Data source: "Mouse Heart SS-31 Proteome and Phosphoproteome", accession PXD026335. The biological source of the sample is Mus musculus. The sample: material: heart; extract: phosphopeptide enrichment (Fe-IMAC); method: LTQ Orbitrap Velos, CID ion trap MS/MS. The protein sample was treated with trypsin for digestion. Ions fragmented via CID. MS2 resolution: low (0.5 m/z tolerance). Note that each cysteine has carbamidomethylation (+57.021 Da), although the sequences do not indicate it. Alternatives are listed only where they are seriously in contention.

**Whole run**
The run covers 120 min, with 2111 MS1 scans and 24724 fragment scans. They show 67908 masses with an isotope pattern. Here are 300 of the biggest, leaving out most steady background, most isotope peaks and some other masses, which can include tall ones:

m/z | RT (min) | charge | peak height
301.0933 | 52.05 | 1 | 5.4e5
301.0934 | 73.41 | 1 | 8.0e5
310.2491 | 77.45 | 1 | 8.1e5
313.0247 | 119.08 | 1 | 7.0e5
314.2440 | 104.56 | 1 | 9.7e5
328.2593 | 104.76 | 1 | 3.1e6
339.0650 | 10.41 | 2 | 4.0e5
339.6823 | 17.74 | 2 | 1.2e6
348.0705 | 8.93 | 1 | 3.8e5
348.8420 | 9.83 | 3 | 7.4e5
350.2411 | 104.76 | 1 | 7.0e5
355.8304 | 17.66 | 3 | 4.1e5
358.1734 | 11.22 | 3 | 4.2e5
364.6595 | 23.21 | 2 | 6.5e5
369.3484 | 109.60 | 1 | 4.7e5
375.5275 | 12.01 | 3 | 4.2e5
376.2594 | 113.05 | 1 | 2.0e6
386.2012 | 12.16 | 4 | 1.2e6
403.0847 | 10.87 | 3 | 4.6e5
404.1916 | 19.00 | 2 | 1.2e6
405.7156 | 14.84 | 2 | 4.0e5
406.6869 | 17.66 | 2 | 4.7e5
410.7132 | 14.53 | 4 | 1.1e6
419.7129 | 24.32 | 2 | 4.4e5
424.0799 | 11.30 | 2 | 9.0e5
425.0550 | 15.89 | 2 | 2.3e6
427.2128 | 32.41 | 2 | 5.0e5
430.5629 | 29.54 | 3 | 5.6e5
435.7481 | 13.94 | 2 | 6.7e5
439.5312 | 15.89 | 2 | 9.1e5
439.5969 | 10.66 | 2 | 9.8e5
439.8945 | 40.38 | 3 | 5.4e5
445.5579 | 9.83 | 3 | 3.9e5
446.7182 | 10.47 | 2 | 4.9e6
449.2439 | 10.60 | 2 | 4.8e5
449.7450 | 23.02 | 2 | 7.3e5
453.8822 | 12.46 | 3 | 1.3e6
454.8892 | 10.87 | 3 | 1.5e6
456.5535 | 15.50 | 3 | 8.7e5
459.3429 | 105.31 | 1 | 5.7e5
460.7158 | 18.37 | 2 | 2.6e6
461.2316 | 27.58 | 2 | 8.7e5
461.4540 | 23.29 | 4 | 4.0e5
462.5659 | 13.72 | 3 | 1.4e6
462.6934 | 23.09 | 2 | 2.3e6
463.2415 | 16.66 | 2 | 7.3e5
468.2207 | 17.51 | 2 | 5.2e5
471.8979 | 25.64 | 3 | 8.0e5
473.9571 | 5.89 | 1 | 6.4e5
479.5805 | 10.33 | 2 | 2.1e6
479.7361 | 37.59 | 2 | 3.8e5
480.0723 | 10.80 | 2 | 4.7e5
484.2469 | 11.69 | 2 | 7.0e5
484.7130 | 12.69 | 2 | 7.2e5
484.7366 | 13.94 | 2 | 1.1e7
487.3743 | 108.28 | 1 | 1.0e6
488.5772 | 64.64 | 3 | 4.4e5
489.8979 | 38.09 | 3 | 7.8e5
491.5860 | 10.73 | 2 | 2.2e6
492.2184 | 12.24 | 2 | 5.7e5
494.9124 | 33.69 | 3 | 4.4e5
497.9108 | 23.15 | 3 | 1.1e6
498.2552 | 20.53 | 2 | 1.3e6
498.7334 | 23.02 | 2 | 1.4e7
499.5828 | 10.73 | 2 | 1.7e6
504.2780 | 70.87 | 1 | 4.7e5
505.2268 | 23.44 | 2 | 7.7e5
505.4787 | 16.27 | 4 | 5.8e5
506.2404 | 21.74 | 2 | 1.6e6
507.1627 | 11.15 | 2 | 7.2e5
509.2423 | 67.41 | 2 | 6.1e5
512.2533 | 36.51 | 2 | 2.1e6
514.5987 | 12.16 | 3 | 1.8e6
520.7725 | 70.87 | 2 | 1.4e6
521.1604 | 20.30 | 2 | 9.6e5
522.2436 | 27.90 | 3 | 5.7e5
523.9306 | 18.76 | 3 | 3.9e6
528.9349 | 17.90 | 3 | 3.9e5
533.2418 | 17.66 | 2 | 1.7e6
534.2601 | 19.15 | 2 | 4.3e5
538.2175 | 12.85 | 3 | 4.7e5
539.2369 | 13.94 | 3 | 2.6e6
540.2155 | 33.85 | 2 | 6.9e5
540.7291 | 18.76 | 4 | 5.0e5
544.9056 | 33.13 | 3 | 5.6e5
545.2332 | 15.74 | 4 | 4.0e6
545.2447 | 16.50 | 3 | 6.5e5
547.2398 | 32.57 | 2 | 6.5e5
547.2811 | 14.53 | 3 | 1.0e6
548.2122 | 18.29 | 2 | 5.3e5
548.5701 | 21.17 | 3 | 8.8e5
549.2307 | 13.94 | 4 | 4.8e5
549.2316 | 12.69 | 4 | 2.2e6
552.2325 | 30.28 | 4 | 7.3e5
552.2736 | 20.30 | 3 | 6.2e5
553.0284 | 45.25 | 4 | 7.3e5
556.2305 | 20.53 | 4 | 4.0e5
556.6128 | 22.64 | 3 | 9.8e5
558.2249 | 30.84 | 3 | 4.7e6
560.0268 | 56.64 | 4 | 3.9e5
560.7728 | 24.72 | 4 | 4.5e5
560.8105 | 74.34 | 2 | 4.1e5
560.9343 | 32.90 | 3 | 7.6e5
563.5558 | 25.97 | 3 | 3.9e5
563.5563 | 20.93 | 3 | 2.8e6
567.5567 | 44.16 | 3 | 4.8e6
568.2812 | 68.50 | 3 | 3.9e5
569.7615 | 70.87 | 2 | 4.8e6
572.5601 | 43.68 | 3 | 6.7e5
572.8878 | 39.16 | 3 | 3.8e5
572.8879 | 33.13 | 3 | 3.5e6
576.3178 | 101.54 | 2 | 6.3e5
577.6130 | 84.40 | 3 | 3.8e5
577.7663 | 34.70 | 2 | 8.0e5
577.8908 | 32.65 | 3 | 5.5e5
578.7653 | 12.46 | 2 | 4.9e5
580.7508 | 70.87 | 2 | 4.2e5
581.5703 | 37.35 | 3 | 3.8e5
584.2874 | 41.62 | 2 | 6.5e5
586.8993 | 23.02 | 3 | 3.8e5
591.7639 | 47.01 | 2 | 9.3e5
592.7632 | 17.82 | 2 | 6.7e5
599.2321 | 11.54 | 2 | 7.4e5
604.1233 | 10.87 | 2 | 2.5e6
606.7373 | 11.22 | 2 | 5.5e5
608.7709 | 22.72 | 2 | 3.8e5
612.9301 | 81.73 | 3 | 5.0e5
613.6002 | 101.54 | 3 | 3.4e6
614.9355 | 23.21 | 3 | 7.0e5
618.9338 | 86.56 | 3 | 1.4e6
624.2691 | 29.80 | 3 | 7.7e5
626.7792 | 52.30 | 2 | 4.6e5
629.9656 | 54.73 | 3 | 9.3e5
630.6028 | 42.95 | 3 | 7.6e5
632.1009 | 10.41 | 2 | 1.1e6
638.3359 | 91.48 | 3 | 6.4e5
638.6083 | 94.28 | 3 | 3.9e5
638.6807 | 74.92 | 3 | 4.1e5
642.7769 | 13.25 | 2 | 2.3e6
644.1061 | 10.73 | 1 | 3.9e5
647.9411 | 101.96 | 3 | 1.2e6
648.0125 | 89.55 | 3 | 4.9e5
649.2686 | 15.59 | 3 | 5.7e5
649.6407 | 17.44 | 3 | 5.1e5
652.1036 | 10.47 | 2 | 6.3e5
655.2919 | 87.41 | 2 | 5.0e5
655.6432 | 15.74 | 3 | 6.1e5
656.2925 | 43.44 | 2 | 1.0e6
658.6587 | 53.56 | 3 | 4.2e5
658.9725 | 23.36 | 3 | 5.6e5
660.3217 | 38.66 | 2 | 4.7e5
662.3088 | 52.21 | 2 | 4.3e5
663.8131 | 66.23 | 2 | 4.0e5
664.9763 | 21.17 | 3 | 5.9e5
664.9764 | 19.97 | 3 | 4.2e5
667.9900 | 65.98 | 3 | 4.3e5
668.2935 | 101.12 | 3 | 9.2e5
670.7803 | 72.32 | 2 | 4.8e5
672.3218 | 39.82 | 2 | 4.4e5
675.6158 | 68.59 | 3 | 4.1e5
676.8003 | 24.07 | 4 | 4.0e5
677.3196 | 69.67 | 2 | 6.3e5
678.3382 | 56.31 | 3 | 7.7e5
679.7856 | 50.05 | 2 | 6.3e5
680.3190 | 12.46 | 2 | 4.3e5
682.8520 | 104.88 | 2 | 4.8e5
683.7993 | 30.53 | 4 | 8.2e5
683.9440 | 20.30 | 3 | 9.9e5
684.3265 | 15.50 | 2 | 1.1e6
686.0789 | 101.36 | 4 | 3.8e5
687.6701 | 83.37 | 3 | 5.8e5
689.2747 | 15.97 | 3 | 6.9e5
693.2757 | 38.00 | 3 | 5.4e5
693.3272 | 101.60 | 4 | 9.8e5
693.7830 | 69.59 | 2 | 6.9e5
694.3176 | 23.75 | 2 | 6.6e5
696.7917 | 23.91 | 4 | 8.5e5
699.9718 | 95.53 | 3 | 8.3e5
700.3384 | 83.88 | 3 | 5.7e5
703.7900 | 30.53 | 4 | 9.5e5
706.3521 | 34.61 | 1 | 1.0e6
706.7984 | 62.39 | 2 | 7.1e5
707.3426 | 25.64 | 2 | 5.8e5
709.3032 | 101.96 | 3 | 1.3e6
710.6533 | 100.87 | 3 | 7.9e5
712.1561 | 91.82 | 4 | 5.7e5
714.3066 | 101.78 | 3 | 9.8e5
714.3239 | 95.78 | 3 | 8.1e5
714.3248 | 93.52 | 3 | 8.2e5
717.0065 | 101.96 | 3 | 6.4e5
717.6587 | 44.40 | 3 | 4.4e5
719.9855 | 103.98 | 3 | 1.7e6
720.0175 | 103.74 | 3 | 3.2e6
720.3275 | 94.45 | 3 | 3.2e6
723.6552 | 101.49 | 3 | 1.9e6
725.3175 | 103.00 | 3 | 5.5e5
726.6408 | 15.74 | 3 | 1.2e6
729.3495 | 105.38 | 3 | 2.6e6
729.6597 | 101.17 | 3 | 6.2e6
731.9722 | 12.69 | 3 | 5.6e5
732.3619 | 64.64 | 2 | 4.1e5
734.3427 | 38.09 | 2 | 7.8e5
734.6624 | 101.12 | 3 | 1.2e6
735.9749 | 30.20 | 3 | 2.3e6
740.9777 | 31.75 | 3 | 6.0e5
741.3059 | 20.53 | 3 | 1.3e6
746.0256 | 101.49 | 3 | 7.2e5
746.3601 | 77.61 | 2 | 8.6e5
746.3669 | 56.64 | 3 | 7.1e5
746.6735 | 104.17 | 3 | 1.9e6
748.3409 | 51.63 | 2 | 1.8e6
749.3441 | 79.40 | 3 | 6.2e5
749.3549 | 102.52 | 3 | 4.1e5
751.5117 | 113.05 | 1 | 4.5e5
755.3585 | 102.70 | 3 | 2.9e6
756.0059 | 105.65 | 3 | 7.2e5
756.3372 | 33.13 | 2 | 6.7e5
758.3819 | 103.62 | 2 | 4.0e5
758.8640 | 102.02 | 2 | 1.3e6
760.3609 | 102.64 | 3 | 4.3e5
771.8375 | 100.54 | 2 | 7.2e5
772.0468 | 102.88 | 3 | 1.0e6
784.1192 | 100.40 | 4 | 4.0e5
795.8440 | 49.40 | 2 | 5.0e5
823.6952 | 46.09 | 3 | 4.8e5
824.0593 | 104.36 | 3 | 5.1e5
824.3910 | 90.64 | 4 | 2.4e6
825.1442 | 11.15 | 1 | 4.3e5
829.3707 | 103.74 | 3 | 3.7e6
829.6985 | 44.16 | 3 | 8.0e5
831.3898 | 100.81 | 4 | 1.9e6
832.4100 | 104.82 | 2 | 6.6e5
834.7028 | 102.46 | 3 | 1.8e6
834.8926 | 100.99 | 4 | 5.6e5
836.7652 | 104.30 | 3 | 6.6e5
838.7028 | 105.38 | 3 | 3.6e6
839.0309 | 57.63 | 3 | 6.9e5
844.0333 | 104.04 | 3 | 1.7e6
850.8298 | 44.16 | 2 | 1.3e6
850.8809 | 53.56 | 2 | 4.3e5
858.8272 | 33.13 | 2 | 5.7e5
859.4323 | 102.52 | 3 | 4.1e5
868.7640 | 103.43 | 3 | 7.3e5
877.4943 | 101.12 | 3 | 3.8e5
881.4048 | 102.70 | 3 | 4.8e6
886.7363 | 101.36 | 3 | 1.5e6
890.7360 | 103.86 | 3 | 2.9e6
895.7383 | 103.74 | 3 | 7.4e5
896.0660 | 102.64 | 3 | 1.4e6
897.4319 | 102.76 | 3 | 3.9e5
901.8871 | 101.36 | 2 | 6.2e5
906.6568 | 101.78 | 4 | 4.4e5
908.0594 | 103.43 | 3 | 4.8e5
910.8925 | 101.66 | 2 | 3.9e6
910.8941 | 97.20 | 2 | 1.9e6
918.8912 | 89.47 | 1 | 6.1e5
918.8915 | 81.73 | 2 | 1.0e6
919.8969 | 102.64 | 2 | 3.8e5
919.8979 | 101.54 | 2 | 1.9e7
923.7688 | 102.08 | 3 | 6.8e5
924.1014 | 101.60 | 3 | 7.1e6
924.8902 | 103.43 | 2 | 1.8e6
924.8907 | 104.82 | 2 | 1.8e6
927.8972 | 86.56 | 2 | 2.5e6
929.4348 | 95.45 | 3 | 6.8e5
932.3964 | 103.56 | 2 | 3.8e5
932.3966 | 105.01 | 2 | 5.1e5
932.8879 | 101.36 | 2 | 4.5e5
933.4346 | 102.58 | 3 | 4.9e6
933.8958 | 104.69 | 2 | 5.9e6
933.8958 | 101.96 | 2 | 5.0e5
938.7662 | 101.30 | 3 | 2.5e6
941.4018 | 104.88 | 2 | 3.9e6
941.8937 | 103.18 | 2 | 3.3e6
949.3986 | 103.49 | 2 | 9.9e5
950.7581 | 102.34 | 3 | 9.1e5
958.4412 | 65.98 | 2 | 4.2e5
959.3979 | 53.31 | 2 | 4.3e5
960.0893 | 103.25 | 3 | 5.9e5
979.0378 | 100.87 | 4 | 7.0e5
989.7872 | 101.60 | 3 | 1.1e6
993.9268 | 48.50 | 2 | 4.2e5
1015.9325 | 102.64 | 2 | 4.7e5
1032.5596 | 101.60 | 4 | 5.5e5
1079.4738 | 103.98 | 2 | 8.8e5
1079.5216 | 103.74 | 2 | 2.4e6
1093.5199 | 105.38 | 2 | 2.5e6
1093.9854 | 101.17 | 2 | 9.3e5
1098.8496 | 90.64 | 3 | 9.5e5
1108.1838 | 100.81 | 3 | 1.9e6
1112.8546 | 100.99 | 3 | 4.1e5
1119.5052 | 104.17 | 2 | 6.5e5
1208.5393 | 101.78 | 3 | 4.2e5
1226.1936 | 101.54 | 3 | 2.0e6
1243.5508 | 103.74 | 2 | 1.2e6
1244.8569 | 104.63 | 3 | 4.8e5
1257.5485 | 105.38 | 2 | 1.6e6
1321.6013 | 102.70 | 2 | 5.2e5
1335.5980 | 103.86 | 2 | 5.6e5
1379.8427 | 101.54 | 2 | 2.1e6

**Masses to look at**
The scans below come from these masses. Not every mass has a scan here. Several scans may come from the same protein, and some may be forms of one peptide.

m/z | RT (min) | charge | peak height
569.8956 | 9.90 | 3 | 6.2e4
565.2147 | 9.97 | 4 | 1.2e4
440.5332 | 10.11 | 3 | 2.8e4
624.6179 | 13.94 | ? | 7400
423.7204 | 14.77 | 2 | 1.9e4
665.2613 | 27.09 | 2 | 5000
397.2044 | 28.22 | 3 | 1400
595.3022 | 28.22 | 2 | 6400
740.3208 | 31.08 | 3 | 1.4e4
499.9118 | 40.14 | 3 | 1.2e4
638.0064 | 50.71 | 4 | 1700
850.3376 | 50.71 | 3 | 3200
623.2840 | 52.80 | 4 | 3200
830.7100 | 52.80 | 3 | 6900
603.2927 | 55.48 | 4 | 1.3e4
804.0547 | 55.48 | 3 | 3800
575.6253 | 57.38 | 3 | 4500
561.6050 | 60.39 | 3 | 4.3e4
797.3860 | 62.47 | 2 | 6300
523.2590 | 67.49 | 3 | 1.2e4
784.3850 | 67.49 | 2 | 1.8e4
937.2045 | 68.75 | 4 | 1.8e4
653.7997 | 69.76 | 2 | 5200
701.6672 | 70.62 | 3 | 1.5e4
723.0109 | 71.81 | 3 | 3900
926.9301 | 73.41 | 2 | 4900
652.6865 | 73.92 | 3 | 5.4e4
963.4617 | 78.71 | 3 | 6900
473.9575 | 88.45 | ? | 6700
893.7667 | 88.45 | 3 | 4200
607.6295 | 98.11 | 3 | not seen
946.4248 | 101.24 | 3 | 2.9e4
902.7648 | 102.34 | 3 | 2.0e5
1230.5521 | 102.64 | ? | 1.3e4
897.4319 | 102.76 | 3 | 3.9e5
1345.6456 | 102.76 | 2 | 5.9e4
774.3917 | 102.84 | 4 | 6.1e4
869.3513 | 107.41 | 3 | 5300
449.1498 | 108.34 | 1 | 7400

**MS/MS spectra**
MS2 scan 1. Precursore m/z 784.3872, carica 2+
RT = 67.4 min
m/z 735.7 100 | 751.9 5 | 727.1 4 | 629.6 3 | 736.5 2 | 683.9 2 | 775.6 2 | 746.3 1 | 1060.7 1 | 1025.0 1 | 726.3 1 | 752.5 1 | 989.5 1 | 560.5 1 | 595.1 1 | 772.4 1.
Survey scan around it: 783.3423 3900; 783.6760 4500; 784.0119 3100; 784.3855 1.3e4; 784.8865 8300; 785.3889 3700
Labelled peaks:
629.6 y11-H3PO4++
735.7 parent-H3PO4++
775.6 parent-H2O++
Interpretation: VLS(+79.97)KANSEVAQWR
How sure: 90%

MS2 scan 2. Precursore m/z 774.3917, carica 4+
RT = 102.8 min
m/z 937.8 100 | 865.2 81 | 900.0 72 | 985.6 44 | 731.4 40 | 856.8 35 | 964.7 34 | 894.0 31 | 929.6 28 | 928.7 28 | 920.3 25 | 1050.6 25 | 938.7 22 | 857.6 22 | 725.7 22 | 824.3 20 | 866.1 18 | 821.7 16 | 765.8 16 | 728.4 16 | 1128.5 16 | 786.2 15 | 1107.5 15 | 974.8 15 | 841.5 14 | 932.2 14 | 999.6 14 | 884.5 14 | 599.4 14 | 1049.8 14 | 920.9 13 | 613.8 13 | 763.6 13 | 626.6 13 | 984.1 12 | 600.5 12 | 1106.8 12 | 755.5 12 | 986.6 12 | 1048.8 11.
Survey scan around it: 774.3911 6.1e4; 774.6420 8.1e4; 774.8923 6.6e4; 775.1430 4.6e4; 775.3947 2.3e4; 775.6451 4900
Labelled peaks:
599.4 y5
728.4 y6 +E
841.5 y7 +L
928.7 y8 +S
999.6 y9 +A
1128.5 y10 +E
786.2 y14++
821.7 y15++ +A
865.2 y16++ +S
985.6 y18++ +LQ
1106.8 y20++ +LE
900.0 y24+++
937.8 y25+++ +L
626.6 b5
755.5 b6 +E
984.1 b17++
1048.8 b18++ +E
964.7 b25+++
Interpretation: (+27.99)-KQLEVEKLELQSALEEAEASLEHEEGK
How sure: 75%

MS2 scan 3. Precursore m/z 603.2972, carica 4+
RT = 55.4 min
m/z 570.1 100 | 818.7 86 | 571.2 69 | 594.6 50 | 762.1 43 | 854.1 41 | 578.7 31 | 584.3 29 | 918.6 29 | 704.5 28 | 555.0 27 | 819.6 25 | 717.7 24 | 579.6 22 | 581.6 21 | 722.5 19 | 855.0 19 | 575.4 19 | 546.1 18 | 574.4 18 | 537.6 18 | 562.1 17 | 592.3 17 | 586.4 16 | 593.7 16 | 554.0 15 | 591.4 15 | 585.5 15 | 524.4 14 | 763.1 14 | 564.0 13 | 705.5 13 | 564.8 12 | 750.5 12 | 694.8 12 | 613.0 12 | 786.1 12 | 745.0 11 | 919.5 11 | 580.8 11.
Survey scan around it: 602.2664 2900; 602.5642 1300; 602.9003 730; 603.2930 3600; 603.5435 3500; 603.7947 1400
Labelled peaks:
575.4 y5
745.0 y13++
722.5 b6
762.1 b13++
818.7 b14++ +I
854.1 b15++ +A
570.1 b15+++
918.6 b16++ +E
704.5 y6 or b12++
Interpretation: VQHELDEAEERADIAESQVNK
How sure: 90%

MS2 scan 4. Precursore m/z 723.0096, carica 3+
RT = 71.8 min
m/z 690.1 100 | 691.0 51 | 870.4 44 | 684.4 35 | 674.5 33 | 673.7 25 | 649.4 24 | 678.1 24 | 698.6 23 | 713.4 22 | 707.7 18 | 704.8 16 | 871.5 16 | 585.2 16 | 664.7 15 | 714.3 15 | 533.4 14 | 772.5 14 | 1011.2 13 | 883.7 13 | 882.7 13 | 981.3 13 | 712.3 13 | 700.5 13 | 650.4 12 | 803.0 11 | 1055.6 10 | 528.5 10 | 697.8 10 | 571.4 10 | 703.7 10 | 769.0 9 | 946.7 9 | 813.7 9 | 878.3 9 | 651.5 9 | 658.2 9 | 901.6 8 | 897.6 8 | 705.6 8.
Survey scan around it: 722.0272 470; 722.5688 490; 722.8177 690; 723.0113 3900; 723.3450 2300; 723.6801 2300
Labelled peaks:
533.4 y4
870.4 y7 +GS(+79.97)L
1055.6 b9
528.5 b9++
585.2 b10++ +L
649.4 b11++ +E
678.1 b12++ +G
882.7 b15++ +S(+79.97)LE
946.7 b16++ +Q
1011.2 b17++ +E
772.5 y7-H3PO4
769.0 b14-H3PO4++
897.6 b16-H3PO4++
712.3 b13-H3PO4++ or y12-H2O++
871.5 y7 isotope
Interpretation: VKLEQQVDDLEGS(+79.97)LEQEK
How sure: 99%

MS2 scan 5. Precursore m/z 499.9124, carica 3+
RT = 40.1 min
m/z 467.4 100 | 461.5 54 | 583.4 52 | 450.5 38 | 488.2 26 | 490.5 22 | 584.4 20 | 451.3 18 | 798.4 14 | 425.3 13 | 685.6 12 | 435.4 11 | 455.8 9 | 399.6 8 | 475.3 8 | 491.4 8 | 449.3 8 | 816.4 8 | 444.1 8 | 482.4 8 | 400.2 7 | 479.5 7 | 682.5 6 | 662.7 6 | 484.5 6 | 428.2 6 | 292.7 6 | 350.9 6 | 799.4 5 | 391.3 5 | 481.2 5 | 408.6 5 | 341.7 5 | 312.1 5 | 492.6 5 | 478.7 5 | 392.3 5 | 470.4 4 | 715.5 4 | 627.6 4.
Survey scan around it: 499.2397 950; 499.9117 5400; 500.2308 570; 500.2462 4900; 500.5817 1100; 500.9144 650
Labelled peaks:
425.3 y3 +LHR
583.4 y5 +SA
682.5 y6 +V
341.7 y6++
685.6 y12++
715.5 b6
816.4 b7 +T
798.4 b7-H2O
488.2 b10-H3PO4++
467.4 parent-H3PO4+++
584.4 y5 isotope
799.4 b7-H2O isotope
Interpretation: KGS(+79.97)SFQTVSALHR
How sure: 55%
Could also be: KGSS(+79.97)FQTVSALHR 40%
These differ only in where the modification sits.

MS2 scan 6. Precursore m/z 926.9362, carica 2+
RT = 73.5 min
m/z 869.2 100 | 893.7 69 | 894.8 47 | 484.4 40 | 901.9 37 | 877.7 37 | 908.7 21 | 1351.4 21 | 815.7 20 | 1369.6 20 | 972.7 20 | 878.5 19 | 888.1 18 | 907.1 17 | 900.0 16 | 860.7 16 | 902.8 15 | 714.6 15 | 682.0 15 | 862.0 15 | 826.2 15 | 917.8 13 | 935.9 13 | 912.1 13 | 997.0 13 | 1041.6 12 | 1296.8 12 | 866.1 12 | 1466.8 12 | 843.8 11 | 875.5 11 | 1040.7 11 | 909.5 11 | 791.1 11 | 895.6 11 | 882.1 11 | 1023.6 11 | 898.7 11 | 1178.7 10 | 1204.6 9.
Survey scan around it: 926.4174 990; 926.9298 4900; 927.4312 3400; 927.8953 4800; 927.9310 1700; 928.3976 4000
Labelled peaks:
484.4 y4
714.6 y6 +TE
815.7 y7 +T
1040.7 y9 +PQ
826.2 y15++
1369.6 b13
1023.6 y9-NH3
1041.6 b11-H3PO4
1466.8 y13 or b14
877.7 parent-H3PO4++
Interpretation: AMALGDSS(+79.97)PQTTEPVLR
How sure: 65%
Could also be: AMALGDS(+79.97)SPQTTEPVLR 20%
These differ only in where the modification sits.

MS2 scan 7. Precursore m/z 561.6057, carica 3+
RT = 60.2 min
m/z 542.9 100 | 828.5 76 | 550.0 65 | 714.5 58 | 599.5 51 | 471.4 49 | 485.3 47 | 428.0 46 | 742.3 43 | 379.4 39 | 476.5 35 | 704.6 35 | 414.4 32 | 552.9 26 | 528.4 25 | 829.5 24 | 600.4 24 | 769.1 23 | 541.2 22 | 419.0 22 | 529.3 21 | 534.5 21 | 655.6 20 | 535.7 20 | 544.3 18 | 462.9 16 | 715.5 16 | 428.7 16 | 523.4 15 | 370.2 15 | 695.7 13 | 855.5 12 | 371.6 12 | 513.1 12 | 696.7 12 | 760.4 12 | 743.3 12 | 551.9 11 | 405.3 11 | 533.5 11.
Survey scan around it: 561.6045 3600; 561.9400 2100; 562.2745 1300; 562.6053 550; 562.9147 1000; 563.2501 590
Labelled peaks:
599.5 y5
714.5 y6 +D
828.5 y7 +N
471.4 y8++ +L
742.3 b6
855.5 b7 +L
428.0 b7++
485.3 b8++ +N
542.9 b9++ +D
704.6 b12++ +PLI
769.1 b13++ +E
379.4 b7-H3PO4++
655.6 b12-H3PO4++
600.4 y5 isotope
715.5 y6 isotope
743.3 b6 isotope
829.5 y7 isotope
Interpretation: S(+79.97)RSTTELNDPLIEK
How sure: 50%
Could also be: SRS(+79.97)TTELNDPLIEK 35%; SRST(+79.97)TELNDPLIEK 10%
These differ only in where the modification sits.

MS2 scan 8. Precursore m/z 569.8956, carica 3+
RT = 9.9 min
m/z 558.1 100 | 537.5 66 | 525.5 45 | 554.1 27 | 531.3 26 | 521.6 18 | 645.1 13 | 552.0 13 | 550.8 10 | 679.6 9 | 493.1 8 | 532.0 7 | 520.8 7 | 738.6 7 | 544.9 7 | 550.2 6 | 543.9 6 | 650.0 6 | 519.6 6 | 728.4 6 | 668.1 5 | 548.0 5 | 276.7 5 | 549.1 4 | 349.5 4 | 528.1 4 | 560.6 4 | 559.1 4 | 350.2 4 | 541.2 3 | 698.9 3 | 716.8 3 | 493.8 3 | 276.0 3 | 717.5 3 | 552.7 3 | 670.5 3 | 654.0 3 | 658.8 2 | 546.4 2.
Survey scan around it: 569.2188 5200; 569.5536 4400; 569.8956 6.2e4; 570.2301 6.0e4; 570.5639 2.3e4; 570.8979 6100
Labelled peaks: -
Interpretation: no peptide assigned

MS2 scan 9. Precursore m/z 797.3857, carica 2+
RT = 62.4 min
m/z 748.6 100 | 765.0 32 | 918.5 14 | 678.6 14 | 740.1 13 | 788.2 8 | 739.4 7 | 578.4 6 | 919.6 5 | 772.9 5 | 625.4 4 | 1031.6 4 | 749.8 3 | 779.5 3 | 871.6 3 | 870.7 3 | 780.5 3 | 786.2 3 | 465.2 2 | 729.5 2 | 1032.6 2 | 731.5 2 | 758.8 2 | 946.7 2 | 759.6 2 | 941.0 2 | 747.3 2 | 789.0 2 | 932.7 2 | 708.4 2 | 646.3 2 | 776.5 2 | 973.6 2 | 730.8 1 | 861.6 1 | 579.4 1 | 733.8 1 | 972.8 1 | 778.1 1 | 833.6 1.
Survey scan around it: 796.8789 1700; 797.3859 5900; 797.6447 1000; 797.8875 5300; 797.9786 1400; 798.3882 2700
Labelled peaks:
747.3 y8
918.5 y10 +GN
1031.6 y11 +I
678.6 y14++ +PNL
465.2 b5-H3PO4
578.4 b6-H3PO4
748.6 parent-H3PO4++
579.4 b6-H3PO4 isotope
919.6 y10 isotope
1032.6 y11 isotope
Interpretation: AS(+79.97)PNLIGNTGANSLGK
How sure: 90%

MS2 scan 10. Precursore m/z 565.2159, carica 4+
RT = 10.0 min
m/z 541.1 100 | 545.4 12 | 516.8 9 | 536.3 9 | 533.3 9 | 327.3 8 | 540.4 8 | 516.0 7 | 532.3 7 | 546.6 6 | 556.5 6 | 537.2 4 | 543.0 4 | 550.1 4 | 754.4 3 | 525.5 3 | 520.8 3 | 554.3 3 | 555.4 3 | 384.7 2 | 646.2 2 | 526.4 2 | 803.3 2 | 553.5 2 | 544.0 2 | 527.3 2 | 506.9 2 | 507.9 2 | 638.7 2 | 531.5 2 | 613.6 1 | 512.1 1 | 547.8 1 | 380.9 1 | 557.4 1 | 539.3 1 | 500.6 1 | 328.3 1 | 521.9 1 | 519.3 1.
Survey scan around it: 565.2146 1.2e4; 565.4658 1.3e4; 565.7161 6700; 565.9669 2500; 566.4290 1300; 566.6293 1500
Labelled peaks: -
Interpretation: unassigned

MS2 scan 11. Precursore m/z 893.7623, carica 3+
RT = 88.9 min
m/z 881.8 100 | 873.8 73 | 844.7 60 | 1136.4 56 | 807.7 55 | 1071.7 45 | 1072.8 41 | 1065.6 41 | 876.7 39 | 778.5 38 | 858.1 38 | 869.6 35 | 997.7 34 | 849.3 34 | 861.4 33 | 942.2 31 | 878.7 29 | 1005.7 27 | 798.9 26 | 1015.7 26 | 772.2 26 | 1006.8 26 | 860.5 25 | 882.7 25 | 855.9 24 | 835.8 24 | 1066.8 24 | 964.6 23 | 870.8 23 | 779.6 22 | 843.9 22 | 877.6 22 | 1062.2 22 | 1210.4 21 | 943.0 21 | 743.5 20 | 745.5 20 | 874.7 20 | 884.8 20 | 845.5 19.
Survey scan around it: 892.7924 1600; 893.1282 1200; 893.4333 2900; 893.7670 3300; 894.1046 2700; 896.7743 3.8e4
Labelled peaks:
778.5 y6
964.6 y8 +SV
1065.6 y9 +T
743.5 b13++
772.2 b14++ +G
807.7 b15++ +A
858.1 b16++ +T
1071.7 b20++
860.5 y7-NH3
1136.4 y10 or b21++
779.6 y6 isotope
Interpretation: ELEEISERLEEAGGATSVQIEM(+15.99)NK selected as M+1
How sure: 35%
Could also be: ELEEISER(+0.98)LEEAGGATSVQIEM(+15.99)NK 5%

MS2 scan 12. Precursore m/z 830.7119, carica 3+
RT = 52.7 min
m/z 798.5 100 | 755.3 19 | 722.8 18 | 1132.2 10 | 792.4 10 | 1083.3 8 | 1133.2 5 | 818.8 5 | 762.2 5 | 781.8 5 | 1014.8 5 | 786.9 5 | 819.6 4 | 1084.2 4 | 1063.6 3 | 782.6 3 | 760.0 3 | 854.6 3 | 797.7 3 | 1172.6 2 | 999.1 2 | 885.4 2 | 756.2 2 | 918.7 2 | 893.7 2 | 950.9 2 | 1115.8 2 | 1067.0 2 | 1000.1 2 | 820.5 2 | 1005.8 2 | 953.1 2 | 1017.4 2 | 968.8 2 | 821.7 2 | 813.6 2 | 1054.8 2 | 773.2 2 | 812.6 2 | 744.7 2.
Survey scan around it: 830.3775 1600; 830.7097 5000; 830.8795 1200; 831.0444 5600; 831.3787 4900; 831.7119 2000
Labelled peaks:
999.1 y17++
1063.6 y18++ +E
1132.2 y19++ +H
755.3 y19+++
918.7 b16++
1172.6 b20++
798.5 parent-H3PO4+++
Interpretation: VQHELDEAEERADIAES(+79.97)QVNK
How sure: 99%

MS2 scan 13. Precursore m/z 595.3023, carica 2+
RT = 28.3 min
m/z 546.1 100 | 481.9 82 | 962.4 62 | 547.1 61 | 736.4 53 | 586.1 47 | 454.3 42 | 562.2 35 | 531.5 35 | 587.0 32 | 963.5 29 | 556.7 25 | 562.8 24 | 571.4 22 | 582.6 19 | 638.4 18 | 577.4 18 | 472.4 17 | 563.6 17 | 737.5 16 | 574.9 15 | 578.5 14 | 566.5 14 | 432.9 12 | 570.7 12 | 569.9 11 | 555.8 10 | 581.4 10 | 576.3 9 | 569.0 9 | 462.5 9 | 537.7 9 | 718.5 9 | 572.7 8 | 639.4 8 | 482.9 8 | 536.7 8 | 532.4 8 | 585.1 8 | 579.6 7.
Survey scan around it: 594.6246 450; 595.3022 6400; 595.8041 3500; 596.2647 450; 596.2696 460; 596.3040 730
Labelled peaks:
472.4 y4
736.4 y6 +PS(+79.97)
962.4 y8 +PE
481.9 y8++
531.5 y9++ +V
454.3 b4
718.5 b6 +PS(+79.97)
638.4 y6-H3PO4
546.1 parent-H3PO4++
586.1 parent-H2O++
737.5 y6 isotope
Interpretation: KVPEPS(+79.97)PVTR
How sure: 90%

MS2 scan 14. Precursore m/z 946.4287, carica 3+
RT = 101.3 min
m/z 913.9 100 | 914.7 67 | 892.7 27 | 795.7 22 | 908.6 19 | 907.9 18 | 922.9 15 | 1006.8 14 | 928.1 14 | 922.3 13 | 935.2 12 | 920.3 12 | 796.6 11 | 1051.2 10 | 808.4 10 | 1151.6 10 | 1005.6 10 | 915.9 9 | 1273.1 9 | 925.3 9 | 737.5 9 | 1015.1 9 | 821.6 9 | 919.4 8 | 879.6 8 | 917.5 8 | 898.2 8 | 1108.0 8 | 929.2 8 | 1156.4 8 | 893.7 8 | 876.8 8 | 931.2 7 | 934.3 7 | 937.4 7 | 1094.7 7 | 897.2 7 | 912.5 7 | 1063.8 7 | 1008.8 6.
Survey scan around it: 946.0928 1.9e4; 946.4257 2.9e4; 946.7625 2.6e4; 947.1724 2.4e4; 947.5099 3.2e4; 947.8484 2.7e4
Labelled peaks:
737.5 y7
808.4 y8 +A
879.6 y9 +A
821.6 b6
892.7 b7 +A
1005.6 b8 +L
1051.2 b18++
1094.7 b19++ +S
1006.8 b17-H2O++
893.7 b7 isotope
Interpretation: (+27.99)-EKLCYVALDFENEM(+15.99)ATAASSSSLEK
How sure: 35%

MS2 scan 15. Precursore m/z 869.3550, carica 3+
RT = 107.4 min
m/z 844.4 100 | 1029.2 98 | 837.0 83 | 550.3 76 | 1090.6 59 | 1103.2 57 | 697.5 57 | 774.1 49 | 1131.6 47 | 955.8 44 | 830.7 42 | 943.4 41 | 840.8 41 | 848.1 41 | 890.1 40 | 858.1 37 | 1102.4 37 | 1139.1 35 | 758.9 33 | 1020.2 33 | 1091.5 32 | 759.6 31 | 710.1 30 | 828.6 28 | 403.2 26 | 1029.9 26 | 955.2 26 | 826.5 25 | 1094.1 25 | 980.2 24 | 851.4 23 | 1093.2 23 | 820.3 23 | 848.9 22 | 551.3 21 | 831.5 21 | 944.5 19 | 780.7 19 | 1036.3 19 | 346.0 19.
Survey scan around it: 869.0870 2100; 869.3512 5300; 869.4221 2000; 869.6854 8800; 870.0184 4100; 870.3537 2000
Labelled peaks:
346.0 y4
403.2 y5 +G
550.3 y6 +F
697.5 y7 +F
828.6 y8 +M
943.4 y9 +D
1090.6 y10 +F
774.1 y14++
758.9 b15++
890.1 b17++ +FD
955.8 b18++ +M
1029.2 b19++ +F
1102.4 b20++ +F
710.1 b15-H3PO4++
980.2 b19-H3PO4++
1020.2 b19-H2O++
837.0 parent-H3PO4+++
551.3 y6 isotope
944.5 y9 isotope
1091.5 y10 isotope
Interpretation: EGGSGS(+79.97)PSFSSPMDIFDMFFGGGGR
How sure: 40%
Could also be: EGGSGSPSFSS(+79.97)PMDIFDMFFGGGGR 20%; EGGSGSPS(+79.97)FSSPMDIFDMFFGGGGR 10%; EGGS(+79.97)GSPSFSSPMDIFDMFFGGGGR 10%
These differ only in where the modification sits.

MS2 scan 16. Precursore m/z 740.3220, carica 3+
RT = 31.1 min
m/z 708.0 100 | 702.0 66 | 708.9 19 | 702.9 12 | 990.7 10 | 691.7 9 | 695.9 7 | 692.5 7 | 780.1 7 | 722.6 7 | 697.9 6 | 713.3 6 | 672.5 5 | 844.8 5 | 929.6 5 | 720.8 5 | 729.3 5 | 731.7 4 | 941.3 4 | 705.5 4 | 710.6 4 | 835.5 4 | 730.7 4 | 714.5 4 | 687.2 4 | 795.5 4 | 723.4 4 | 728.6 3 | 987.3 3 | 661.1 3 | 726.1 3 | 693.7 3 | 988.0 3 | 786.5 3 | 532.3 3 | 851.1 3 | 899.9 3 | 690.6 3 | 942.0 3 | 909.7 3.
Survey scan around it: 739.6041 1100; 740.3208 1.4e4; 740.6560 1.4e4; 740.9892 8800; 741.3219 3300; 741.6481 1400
Labelled peaks:
990.7 y16++
532.3 b4
708.0 parent-H3PO4+++
Interpretation: (-17.03)-QKYEESQSELESS(+79.97)QKEAR
How sure: 35%
Could also be: (-17.03)-QKYEESQSELES(+79.97)SQKEAR 35%; (-17.03)-QKYEESQS(+79.97)ELESSQKEAR 15%
These differ only in where the modification sits.

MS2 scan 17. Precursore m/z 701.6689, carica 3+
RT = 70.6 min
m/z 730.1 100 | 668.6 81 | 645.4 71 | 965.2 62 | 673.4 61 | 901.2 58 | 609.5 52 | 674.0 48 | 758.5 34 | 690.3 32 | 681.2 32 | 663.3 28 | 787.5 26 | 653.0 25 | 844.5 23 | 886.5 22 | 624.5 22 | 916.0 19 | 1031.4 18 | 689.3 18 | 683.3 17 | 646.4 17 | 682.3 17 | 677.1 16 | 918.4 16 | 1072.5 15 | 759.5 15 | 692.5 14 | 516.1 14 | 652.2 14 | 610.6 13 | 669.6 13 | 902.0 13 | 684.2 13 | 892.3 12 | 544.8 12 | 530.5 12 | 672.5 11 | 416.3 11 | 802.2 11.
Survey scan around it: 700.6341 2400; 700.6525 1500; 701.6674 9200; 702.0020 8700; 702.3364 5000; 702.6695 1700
Labelled peaks:
416.3 y3 +LQR
530.5 y4 +N
645.4 y5 +D
758.5 y6 +I
886.5 y7 +Q
1072.5 y9 +GE
918.4 b8
1031.4 b9 +L
516.1 b9++
544.8 b10++ +G
609.5 b11++ +E
673.4 b12++ +Q
730.1 b13++ +I
787.5 b14++ +D
844.5 b15++ +N
901.2 b16++ +L
965.2 b17++ +Q
624.5 b12-H3PO4++
681.2 b13-H3PO4++
916.0 b17-H3PO4++
690.3 a6
668.6 parent-H3PO4+++
646.4 y5 isotope
759.5 y6 isotope
Interpretation: KHADS(+79.97)VAELGEQIDNLQR
How sure: 99%

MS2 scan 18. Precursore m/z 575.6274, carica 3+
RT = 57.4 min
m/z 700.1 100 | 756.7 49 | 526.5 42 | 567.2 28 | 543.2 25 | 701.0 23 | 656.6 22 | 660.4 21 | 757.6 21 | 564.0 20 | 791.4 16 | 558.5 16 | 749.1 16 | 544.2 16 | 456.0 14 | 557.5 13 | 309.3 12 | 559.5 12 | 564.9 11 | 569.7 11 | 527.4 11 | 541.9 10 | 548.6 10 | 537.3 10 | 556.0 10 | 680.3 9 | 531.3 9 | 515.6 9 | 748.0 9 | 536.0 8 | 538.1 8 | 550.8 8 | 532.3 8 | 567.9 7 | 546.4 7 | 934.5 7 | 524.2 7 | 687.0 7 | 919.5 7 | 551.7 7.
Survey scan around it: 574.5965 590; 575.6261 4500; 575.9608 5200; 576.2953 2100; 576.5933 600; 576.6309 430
Labelled peaks:
531.3 y4
660.4 y5 +E
791.4 y6 +M
919.5 y7 +Q
656.6 y10++ +YTQ
700.1 y11++ +S
756.7 y12++ +L
934.5 b8
569.7 parent-H2O+++
Interpretation: (+27.99)-GKLSYTQQMEDLKR
How sure: 80%

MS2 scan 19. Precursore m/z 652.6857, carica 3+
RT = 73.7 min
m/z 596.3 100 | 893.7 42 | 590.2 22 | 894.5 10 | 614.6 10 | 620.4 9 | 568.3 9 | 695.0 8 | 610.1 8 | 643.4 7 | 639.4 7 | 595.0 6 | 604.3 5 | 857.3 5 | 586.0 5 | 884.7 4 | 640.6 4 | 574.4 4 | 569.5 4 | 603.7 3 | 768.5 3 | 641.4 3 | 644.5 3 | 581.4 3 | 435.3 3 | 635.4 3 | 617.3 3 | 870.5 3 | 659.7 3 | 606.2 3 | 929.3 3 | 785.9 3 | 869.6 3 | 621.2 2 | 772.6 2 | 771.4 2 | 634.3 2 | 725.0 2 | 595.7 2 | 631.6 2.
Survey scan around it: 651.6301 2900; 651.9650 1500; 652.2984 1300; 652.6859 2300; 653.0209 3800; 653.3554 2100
Labelled peaks:
568.3 y5
639.4 y6 +A
768.5 y7 +E
869.6 y8 +T
893.7 y16++
596.3 y16+++
569.5 y5 isotope
Interpretation: VAPEEHPTLLTEAPLNPK
How sure: 90%

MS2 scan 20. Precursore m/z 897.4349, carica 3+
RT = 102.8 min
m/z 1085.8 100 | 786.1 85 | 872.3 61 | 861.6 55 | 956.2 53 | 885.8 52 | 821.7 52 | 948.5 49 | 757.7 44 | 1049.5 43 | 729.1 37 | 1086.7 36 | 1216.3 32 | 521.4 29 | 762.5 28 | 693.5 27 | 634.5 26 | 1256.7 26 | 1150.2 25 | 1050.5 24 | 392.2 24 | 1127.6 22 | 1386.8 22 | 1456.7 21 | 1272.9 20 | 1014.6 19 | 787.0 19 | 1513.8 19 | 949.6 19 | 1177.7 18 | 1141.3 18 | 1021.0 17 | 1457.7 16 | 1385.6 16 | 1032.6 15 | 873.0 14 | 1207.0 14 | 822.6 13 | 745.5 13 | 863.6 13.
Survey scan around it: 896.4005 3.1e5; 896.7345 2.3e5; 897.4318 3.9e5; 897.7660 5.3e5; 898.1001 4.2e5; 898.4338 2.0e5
Labelled peaks: -
Interpretation: no reliable match

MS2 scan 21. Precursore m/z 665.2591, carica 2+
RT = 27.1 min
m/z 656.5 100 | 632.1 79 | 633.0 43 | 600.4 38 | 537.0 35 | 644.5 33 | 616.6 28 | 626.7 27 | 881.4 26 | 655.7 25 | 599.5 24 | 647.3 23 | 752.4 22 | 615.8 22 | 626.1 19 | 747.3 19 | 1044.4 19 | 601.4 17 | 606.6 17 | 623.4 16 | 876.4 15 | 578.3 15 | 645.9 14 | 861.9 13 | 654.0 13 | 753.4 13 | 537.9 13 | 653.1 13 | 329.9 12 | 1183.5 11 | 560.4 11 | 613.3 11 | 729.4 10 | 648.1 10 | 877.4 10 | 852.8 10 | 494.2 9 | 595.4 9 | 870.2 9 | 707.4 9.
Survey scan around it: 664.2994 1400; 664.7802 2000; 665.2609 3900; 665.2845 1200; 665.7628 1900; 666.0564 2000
Labelled peaks:
494.2 y4
623.4 y5 +E
752.4 y6 +E
881.4 y7 +E
1044.4 y8 +Y
578.3 b4
707.4 b5 +E
1183.5 b9
656.5 parent-H2O++
753.4 y6 isotope
Interpretation: (+27.99)-EQYEEEM(+15.99)EAK
How sure: 80%

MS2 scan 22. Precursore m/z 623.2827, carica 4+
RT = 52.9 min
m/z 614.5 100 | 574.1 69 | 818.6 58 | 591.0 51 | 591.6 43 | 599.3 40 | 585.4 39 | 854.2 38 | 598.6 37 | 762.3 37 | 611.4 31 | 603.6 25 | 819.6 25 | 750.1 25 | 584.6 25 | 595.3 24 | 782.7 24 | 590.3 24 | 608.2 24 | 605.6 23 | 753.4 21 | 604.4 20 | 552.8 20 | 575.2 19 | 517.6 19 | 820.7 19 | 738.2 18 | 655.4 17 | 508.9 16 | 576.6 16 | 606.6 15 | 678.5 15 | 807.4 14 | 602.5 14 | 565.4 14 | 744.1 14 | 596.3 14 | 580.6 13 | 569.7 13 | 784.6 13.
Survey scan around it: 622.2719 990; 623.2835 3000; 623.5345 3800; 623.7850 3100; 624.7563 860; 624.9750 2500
Relative to scan 3, the neutral mass is about 79.94 Da heavier. Shared peaks include scan 3's b13++, b14++ and b15++. Moved by the same mass: scan 3's y5 to 655.4.
Labelled peaks:
655.4 y5
591.0 b10++
762.3 b13++ +RAD
818.6 b14++ +I
854.2 b15++ +A
598.6 parent-H3PO4++++
Interpretation: VQHELDEAEERADIAES(+79.97)QVNK
How sure: 90%

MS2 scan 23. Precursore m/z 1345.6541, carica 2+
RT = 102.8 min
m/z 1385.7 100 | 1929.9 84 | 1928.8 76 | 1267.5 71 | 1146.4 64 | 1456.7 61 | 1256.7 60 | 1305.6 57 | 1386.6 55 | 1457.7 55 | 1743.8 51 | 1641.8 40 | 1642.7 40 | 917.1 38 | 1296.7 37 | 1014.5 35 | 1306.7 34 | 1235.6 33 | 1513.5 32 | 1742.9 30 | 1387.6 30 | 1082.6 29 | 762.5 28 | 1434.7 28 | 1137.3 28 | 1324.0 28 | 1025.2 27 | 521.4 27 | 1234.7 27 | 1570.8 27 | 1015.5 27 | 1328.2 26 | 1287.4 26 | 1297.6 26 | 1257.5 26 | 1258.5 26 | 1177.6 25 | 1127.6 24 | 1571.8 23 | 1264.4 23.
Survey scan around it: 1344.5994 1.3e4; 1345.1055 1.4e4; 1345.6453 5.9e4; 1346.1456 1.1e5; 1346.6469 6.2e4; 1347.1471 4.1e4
Labelled peaks:
521.4 y4
762.5 y6 +QI
1177.6 y11
1234.7 y12 +G
1305.6 y13 +A
1434.7 y14 +E
917.1 y17++ +RLE
1025.2 y19++ +SE
1146.4 y21++ +EI
1267.5 y23++ +LE
1014.5 b8
1127.6 b9 +L
1256.7 b10 +E
1385.7 b11 +E
1456.7 b12 +A
1513.5 b13 +G
1570.8 b14 +G
1641.8 b15 +A
1742.9 b16 +T
1928.8 b18 +SV
1137.3 y21-H2O++
1015.5 b8 isotope
1257.5 b10 isotope
1306.7 y13 isotope
1386.6 b11 isotope
1457.7 b12 isotope
1571.8 b14 isotope
1642.7 b15 isotope
1929.9 b18 isotope
Interpretation: (+27.99)-ELEEISERLEEAGGATSVQIEMNK
How sure: 85%

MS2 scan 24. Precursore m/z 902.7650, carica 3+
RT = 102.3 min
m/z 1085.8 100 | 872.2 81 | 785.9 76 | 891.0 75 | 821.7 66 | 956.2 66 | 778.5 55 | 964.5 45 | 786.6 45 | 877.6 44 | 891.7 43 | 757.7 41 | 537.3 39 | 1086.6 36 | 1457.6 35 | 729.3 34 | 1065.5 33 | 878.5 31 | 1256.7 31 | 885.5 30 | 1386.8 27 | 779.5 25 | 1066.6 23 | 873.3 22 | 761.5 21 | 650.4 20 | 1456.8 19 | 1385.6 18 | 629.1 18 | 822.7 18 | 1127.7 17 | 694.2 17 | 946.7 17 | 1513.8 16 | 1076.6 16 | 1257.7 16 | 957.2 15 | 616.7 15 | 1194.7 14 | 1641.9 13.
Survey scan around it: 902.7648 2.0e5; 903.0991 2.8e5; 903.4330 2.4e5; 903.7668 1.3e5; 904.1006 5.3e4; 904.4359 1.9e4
Labelled peaks:
537.3 y4
650.4 y5 +I
778.5 y6 +Q
877.6 y7 +V
964.5 y8 +S
1065.5 y9 +T
1127.7 b9
1256.7 b10 +E
629.1 b10++
1385.6 b11 +E
1456.8 b12 +A
1513.8 b13 +G
757.7 b13++
785.9 b14++ +G
1641.9 b15 +A
821.7 b15++
872.2 b16++ +T
1085.8 b20++
761.5 y6-NH3
956.2 b18-H2O++
1076.6 b20-H2O++
729.3 b12++ or b6
779.5 y6 isotope
878.5 y7 isotope
1066.6 y9 isotope
1257.7 b10 isotope
Interpretation: (+27.99)-ELEEISERLEEAGGATSVQIEM(+15.99)NK
How sure: 30%
Could also be: ELEEIS(+27.99)ERLEEAGGATSVQIEM(+15.99)NK 5%
These differ only in where the modification sits.

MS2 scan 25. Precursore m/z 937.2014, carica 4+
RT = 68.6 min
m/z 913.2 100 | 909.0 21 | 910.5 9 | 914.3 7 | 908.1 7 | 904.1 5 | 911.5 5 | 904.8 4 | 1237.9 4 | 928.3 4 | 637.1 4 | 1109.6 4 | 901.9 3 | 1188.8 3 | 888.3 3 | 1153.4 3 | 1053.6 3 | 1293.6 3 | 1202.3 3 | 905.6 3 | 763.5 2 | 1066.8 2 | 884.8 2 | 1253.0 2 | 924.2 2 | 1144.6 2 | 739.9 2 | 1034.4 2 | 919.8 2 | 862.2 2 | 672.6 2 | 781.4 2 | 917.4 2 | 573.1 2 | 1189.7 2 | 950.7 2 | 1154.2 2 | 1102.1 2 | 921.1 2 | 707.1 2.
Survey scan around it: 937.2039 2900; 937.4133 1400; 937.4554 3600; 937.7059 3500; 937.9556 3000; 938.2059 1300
Labelled peaks:
1202.3 y21++
1237.9 y22++ +A
910.5 b8
1144.6 b10 +PH
1109.6 y20-H3PO4++
1153.4 y21-H3PO4++
911.5 b8 isotope
Interpretation: RTPLPSEEPHQASLS(+79.97)STLQRPSSLSSQQSWSTR
How sure: 10%
Could also be: RTPLPSEEPHQASLSSTLQRPSSLSSQQSWS(+79.97)TR 10%; RTPLPSEEPHQASLSS(+79.97)TLQRPSSLSSQQSWSTR 10%; RTPLPSEEPHQASLSSTLQRPSSLSSQQS(+79.97)WSTR 10%
These differ only in where the modification sits.

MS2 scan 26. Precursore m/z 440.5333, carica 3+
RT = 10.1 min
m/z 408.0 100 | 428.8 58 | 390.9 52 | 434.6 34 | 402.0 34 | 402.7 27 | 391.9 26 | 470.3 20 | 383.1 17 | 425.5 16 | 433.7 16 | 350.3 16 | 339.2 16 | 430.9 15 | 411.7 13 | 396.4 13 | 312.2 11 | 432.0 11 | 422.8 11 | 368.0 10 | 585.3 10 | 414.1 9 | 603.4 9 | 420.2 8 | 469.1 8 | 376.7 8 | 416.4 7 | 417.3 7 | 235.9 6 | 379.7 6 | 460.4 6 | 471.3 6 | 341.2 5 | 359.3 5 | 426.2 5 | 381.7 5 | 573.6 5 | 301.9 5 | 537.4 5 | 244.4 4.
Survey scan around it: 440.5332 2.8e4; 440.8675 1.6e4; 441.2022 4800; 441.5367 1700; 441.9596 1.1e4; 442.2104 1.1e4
Labelled peaks:
312.2 y2 +HR
383.1 y3 +A
470.3 y4 +S
585.3 y5 +D
350.3 y6++ +N
368.0 b6++
469.1 b8++ +DS
339.2 b3-H3PO4
376.7 b7-H3PO4++
420.2 b3-NH3 or b8-H3PO4++
408.0 parent-H3PO4+++
434.6 parent-H2O+++
471.3 y4 isotope
Interpretation: LRS(+79.97)PSNDSAHR
How sure: 80%
Could also be: LRSPS(+79.97)NDSAHR 15%
These differ only in where the modification sits.

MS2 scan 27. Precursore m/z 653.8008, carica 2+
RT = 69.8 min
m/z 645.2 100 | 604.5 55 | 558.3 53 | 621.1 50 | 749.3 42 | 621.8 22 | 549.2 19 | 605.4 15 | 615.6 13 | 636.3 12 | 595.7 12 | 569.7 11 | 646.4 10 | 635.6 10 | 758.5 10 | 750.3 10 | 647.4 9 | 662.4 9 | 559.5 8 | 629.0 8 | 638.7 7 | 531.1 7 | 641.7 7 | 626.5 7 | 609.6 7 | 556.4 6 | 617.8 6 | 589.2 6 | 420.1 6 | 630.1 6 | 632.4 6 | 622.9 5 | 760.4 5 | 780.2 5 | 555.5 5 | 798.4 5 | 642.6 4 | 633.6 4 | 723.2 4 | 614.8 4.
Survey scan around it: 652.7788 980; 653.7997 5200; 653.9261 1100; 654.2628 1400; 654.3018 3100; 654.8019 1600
Labelled peaks:
558.3 y5
758.5 y7 +LS
420.1 b3 +(+27.99)-EFD
549.2 b4 +E
662.4 b5 +L
749.3 b6 +S
531.1 b4-H2O
645.2 parent-H2O++
559.5 y5 isotope
750.3 b6 isotope
Interpretation: (+27.99)-EFDELSPSAQR
How sure: 35%

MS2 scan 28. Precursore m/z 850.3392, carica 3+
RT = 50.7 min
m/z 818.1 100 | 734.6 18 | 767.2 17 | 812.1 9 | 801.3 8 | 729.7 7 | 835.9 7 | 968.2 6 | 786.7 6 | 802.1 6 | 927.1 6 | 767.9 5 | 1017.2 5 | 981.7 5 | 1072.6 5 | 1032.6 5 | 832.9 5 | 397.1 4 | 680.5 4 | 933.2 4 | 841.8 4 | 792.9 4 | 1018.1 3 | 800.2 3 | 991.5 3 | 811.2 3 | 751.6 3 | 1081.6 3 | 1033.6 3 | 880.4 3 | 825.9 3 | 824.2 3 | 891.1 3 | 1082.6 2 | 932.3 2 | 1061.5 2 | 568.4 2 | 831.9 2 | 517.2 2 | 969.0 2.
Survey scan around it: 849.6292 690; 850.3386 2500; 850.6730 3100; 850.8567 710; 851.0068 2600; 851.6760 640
Labelled peaks:
1017.2 y17++
1081.6 y18++ +E
767.2 y19+++ +H
517.2 b4
880.4 b7 +AYE
680.5 y12-H3PO4++
1032.6 y18-H3PO4++
734.6 y19-H3PO4+++
818.1 parent-H3PO4+++
Interpretation: SYHEAYEPDYGGGYS(+79.97)PSYDRR
How sure: 95%

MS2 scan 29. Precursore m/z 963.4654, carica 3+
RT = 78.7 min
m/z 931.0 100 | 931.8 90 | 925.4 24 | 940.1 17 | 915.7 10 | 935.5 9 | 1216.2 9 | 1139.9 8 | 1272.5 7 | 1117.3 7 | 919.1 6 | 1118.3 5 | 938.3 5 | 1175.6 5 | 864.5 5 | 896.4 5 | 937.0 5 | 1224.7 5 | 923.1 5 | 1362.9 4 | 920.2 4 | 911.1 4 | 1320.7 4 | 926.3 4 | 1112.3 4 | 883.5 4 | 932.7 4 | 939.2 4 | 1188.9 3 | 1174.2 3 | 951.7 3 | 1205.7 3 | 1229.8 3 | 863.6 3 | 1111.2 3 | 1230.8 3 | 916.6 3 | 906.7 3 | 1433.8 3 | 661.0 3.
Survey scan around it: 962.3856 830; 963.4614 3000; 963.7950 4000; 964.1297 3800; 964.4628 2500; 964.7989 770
Labelled peaks:
883.5 y7
940.1 y24+++
1205.7 b11
1320.7 b12 +D
661.0 b12++
1433.8 b13 +L
1117.3 b20++
1174.2 b21++ +N
1229.8 y11-H3PO4
1139.9 y20-H3PO4++
931.0 parent-H3PO4+++
Interpretation: ALQEAHQQALDDLQAEEDKVNTLT(+79.97)K
How sure: 55%
Could also be: ALQEAHQQALDDLQAEEDKVNT(+79.97)LTK 30%
These differ only in where the modification sits.

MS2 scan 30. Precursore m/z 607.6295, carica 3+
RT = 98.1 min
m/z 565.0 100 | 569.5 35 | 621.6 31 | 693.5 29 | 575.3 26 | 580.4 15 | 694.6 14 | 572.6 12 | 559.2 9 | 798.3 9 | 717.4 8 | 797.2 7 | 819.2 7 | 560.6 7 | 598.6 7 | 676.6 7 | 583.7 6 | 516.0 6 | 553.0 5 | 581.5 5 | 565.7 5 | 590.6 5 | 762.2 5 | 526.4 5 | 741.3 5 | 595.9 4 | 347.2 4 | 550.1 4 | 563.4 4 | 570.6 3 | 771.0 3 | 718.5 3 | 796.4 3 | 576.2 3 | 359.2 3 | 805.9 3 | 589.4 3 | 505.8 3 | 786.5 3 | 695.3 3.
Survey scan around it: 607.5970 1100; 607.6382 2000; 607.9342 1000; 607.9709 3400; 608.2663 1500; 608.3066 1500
Labelled peaks:
717.4 y5
565.0 y9++
621.6 y10++ +I
798.3 y14++
580.4 b6
693.5 b7 +I
572.6 y10-H3PO4++
563.4 b6-NH3
575.3 parent-H3PO4+++
581.5 b6 isotope
694.6 b7 isotope
718.5 y5 isotope
Interpretation: ILNPAAIPEGQFIDS(+79.97)R
How sure: 90%

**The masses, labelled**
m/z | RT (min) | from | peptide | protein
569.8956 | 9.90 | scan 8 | unassigned | -
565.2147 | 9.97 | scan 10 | unassigned | -
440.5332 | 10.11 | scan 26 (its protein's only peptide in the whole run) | LRS(+79.97)PSNDSAHR (site uncertain) | Zc3h13 (rests on one peptide)
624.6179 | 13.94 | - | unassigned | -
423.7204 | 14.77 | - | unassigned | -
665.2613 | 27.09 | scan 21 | (+27.99)-EQYEEEM(+15.99)EAK (uncertain) | Myh6, if the peptide is right
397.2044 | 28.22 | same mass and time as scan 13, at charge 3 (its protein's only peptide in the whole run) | KVPEPS(+79.97)PVTR | Kif21a (rests on one peptide)
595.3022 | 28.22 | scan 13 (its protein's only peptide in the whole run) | KVPEPS(+79.97)PVTR | Kif21a (rests on one peptide)
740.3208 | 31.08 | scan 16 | (-17.03)-QKYEESQSELESS(+79.97)QKEAR (site uncertain) | Myh6 (or a close relative)
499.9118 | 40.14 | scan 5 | KGS(+79.97)SFQTVSALHR (site uncertain) | Myh6 (or a close relative)
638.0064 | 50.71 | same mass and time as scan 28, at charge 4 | SYHEAYEPDYGGGYS(+79.97)PSYDRR | Tjp2
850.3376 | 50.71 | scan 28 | SYHEAYEPDYGGGYS(+79.97)PSYDRR | Tjp2
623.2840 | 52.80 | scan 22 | VQHELDEAEERADIAES(+79.97)QVNK | Myh6 (or a close relative)
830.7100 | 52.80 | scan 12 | VQHELDEAEERADIAES(+79.97)QVNK | Myh6 (or a close relative)
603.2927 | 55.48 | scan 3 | VQHELDEAEERADIAESQVNK | Myh6 (or a close relative)
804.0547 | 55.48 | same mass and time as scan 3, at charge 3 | VQHELDEAEERADIAESQVNK | Myh6 (or a close relative)
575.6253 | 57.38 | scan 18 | (+27.99)-GKLSYTQQMEDLKR (uncertain) | Myh6, if the peptide is right
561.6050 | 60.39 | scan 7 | S(+79.97)RSTTELNDPLIEK (site uncertain) | Lmo7
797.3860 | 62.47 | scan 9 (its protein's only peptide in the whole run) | AS(+79.97)PNLIGNTGANSLGK | Mef2a (or a close relative) (rests on one peptide)
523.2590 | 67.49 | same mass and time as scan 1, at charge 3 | VLS(+79.97)KANSEVAQWR | Myh6 (or a close relative)
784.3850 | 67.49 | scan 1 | VLS(+79.97)KANSEVAQWR | Myh6 (or a close relative)
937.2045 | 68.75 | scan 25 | RTPLPSEEPHQASLS(+79.97)STLQRPSSLSSQQSWSTR (only a guess) | Lmo7, if the peptide is right
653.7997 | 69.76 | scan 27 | (+27.99)-EFDELSPSAQR (only a guess) | Atp2a2, if the peptide is right
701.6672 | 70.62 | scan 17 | KHADS(+79.97)VAELGEQIDNLQR | Myh6 (or a close relative)
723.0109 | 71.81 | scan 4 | VKLEQQVDDLEGS(+79.97)LEQEK | Myh6 (or a close relative)
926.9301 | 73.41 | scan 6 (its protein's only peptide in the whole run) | AMALGDSS(+79.97)PQTTEPVLR (site uncertain) | Zbp1 (rests on one peptide)
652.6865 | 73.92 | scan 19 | VAPEEHPTLLTEAPLNPK | Acta1 (or a close relative)
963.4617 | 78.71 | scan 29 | ALQEAHQQALDDLQAEEDKVNTLT(+79.97)K (site uncertain) | Myh6 (or a close relative)
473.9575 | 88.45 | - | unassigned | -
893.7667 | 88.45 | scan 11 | ELEEISERLEEAGGATSVQIEM(+15.99)NK selected as M+1 (only a guess) | Myh6 (or a close relative), if the peptide is right
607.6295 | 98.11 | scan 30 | ILNPAAIPEGQFIDS(+79.97)R | Myh6 (or a close relative)
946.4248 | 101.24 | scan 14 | (+27.99)-EKLCYVALDFENEM(+15.99)ATAASSSSLEK (only a guess) | Acta1 (or a close relative), if the peptide is right
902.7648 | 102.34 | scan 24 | (+27.99)-ELEEISERLEEAGGATSVQIEM(+15.99)NK (only a guess) | Myh6 (or a close relative), if the peptide is right
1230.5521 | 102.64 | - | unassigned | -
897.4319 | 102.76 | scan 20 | unassigned | -
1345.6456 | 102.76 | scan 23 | (+27.99)-ELEEISERLEEAGGATSVQIEMNK | Myh6 (or a close relative)
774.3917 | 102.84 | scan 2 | (+27.99)-KQLEVEKLELQSALEEAEASLEHEEGK (uncertain) | Myh6, if the peptide is right
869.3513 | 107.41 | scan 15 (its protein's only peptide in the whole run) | EGGSGS(+79.97)PSFSSPMDIFDMFFGGGGR (only a guess) | Dnaja4, if the peptide is right (rests on one peptide)
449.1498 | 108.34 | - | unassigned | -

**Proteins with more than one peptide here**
- Scans 1, 3, 4, 5, 12, 16, 17, 22, 23, 29 and 30: 9 peptides of Myosin-6 (Myh6, Q02566). These scans cover residues 642-654, 726-741, 1000-1024, 1027-1044, 1144-1167, 1197-1214, 1362-1374, 1460-1477 and 1901-1921 of its 1938 residues. Each could also come from a close relative. Scans 2, 11, 18, 21 and 24 may belong here too.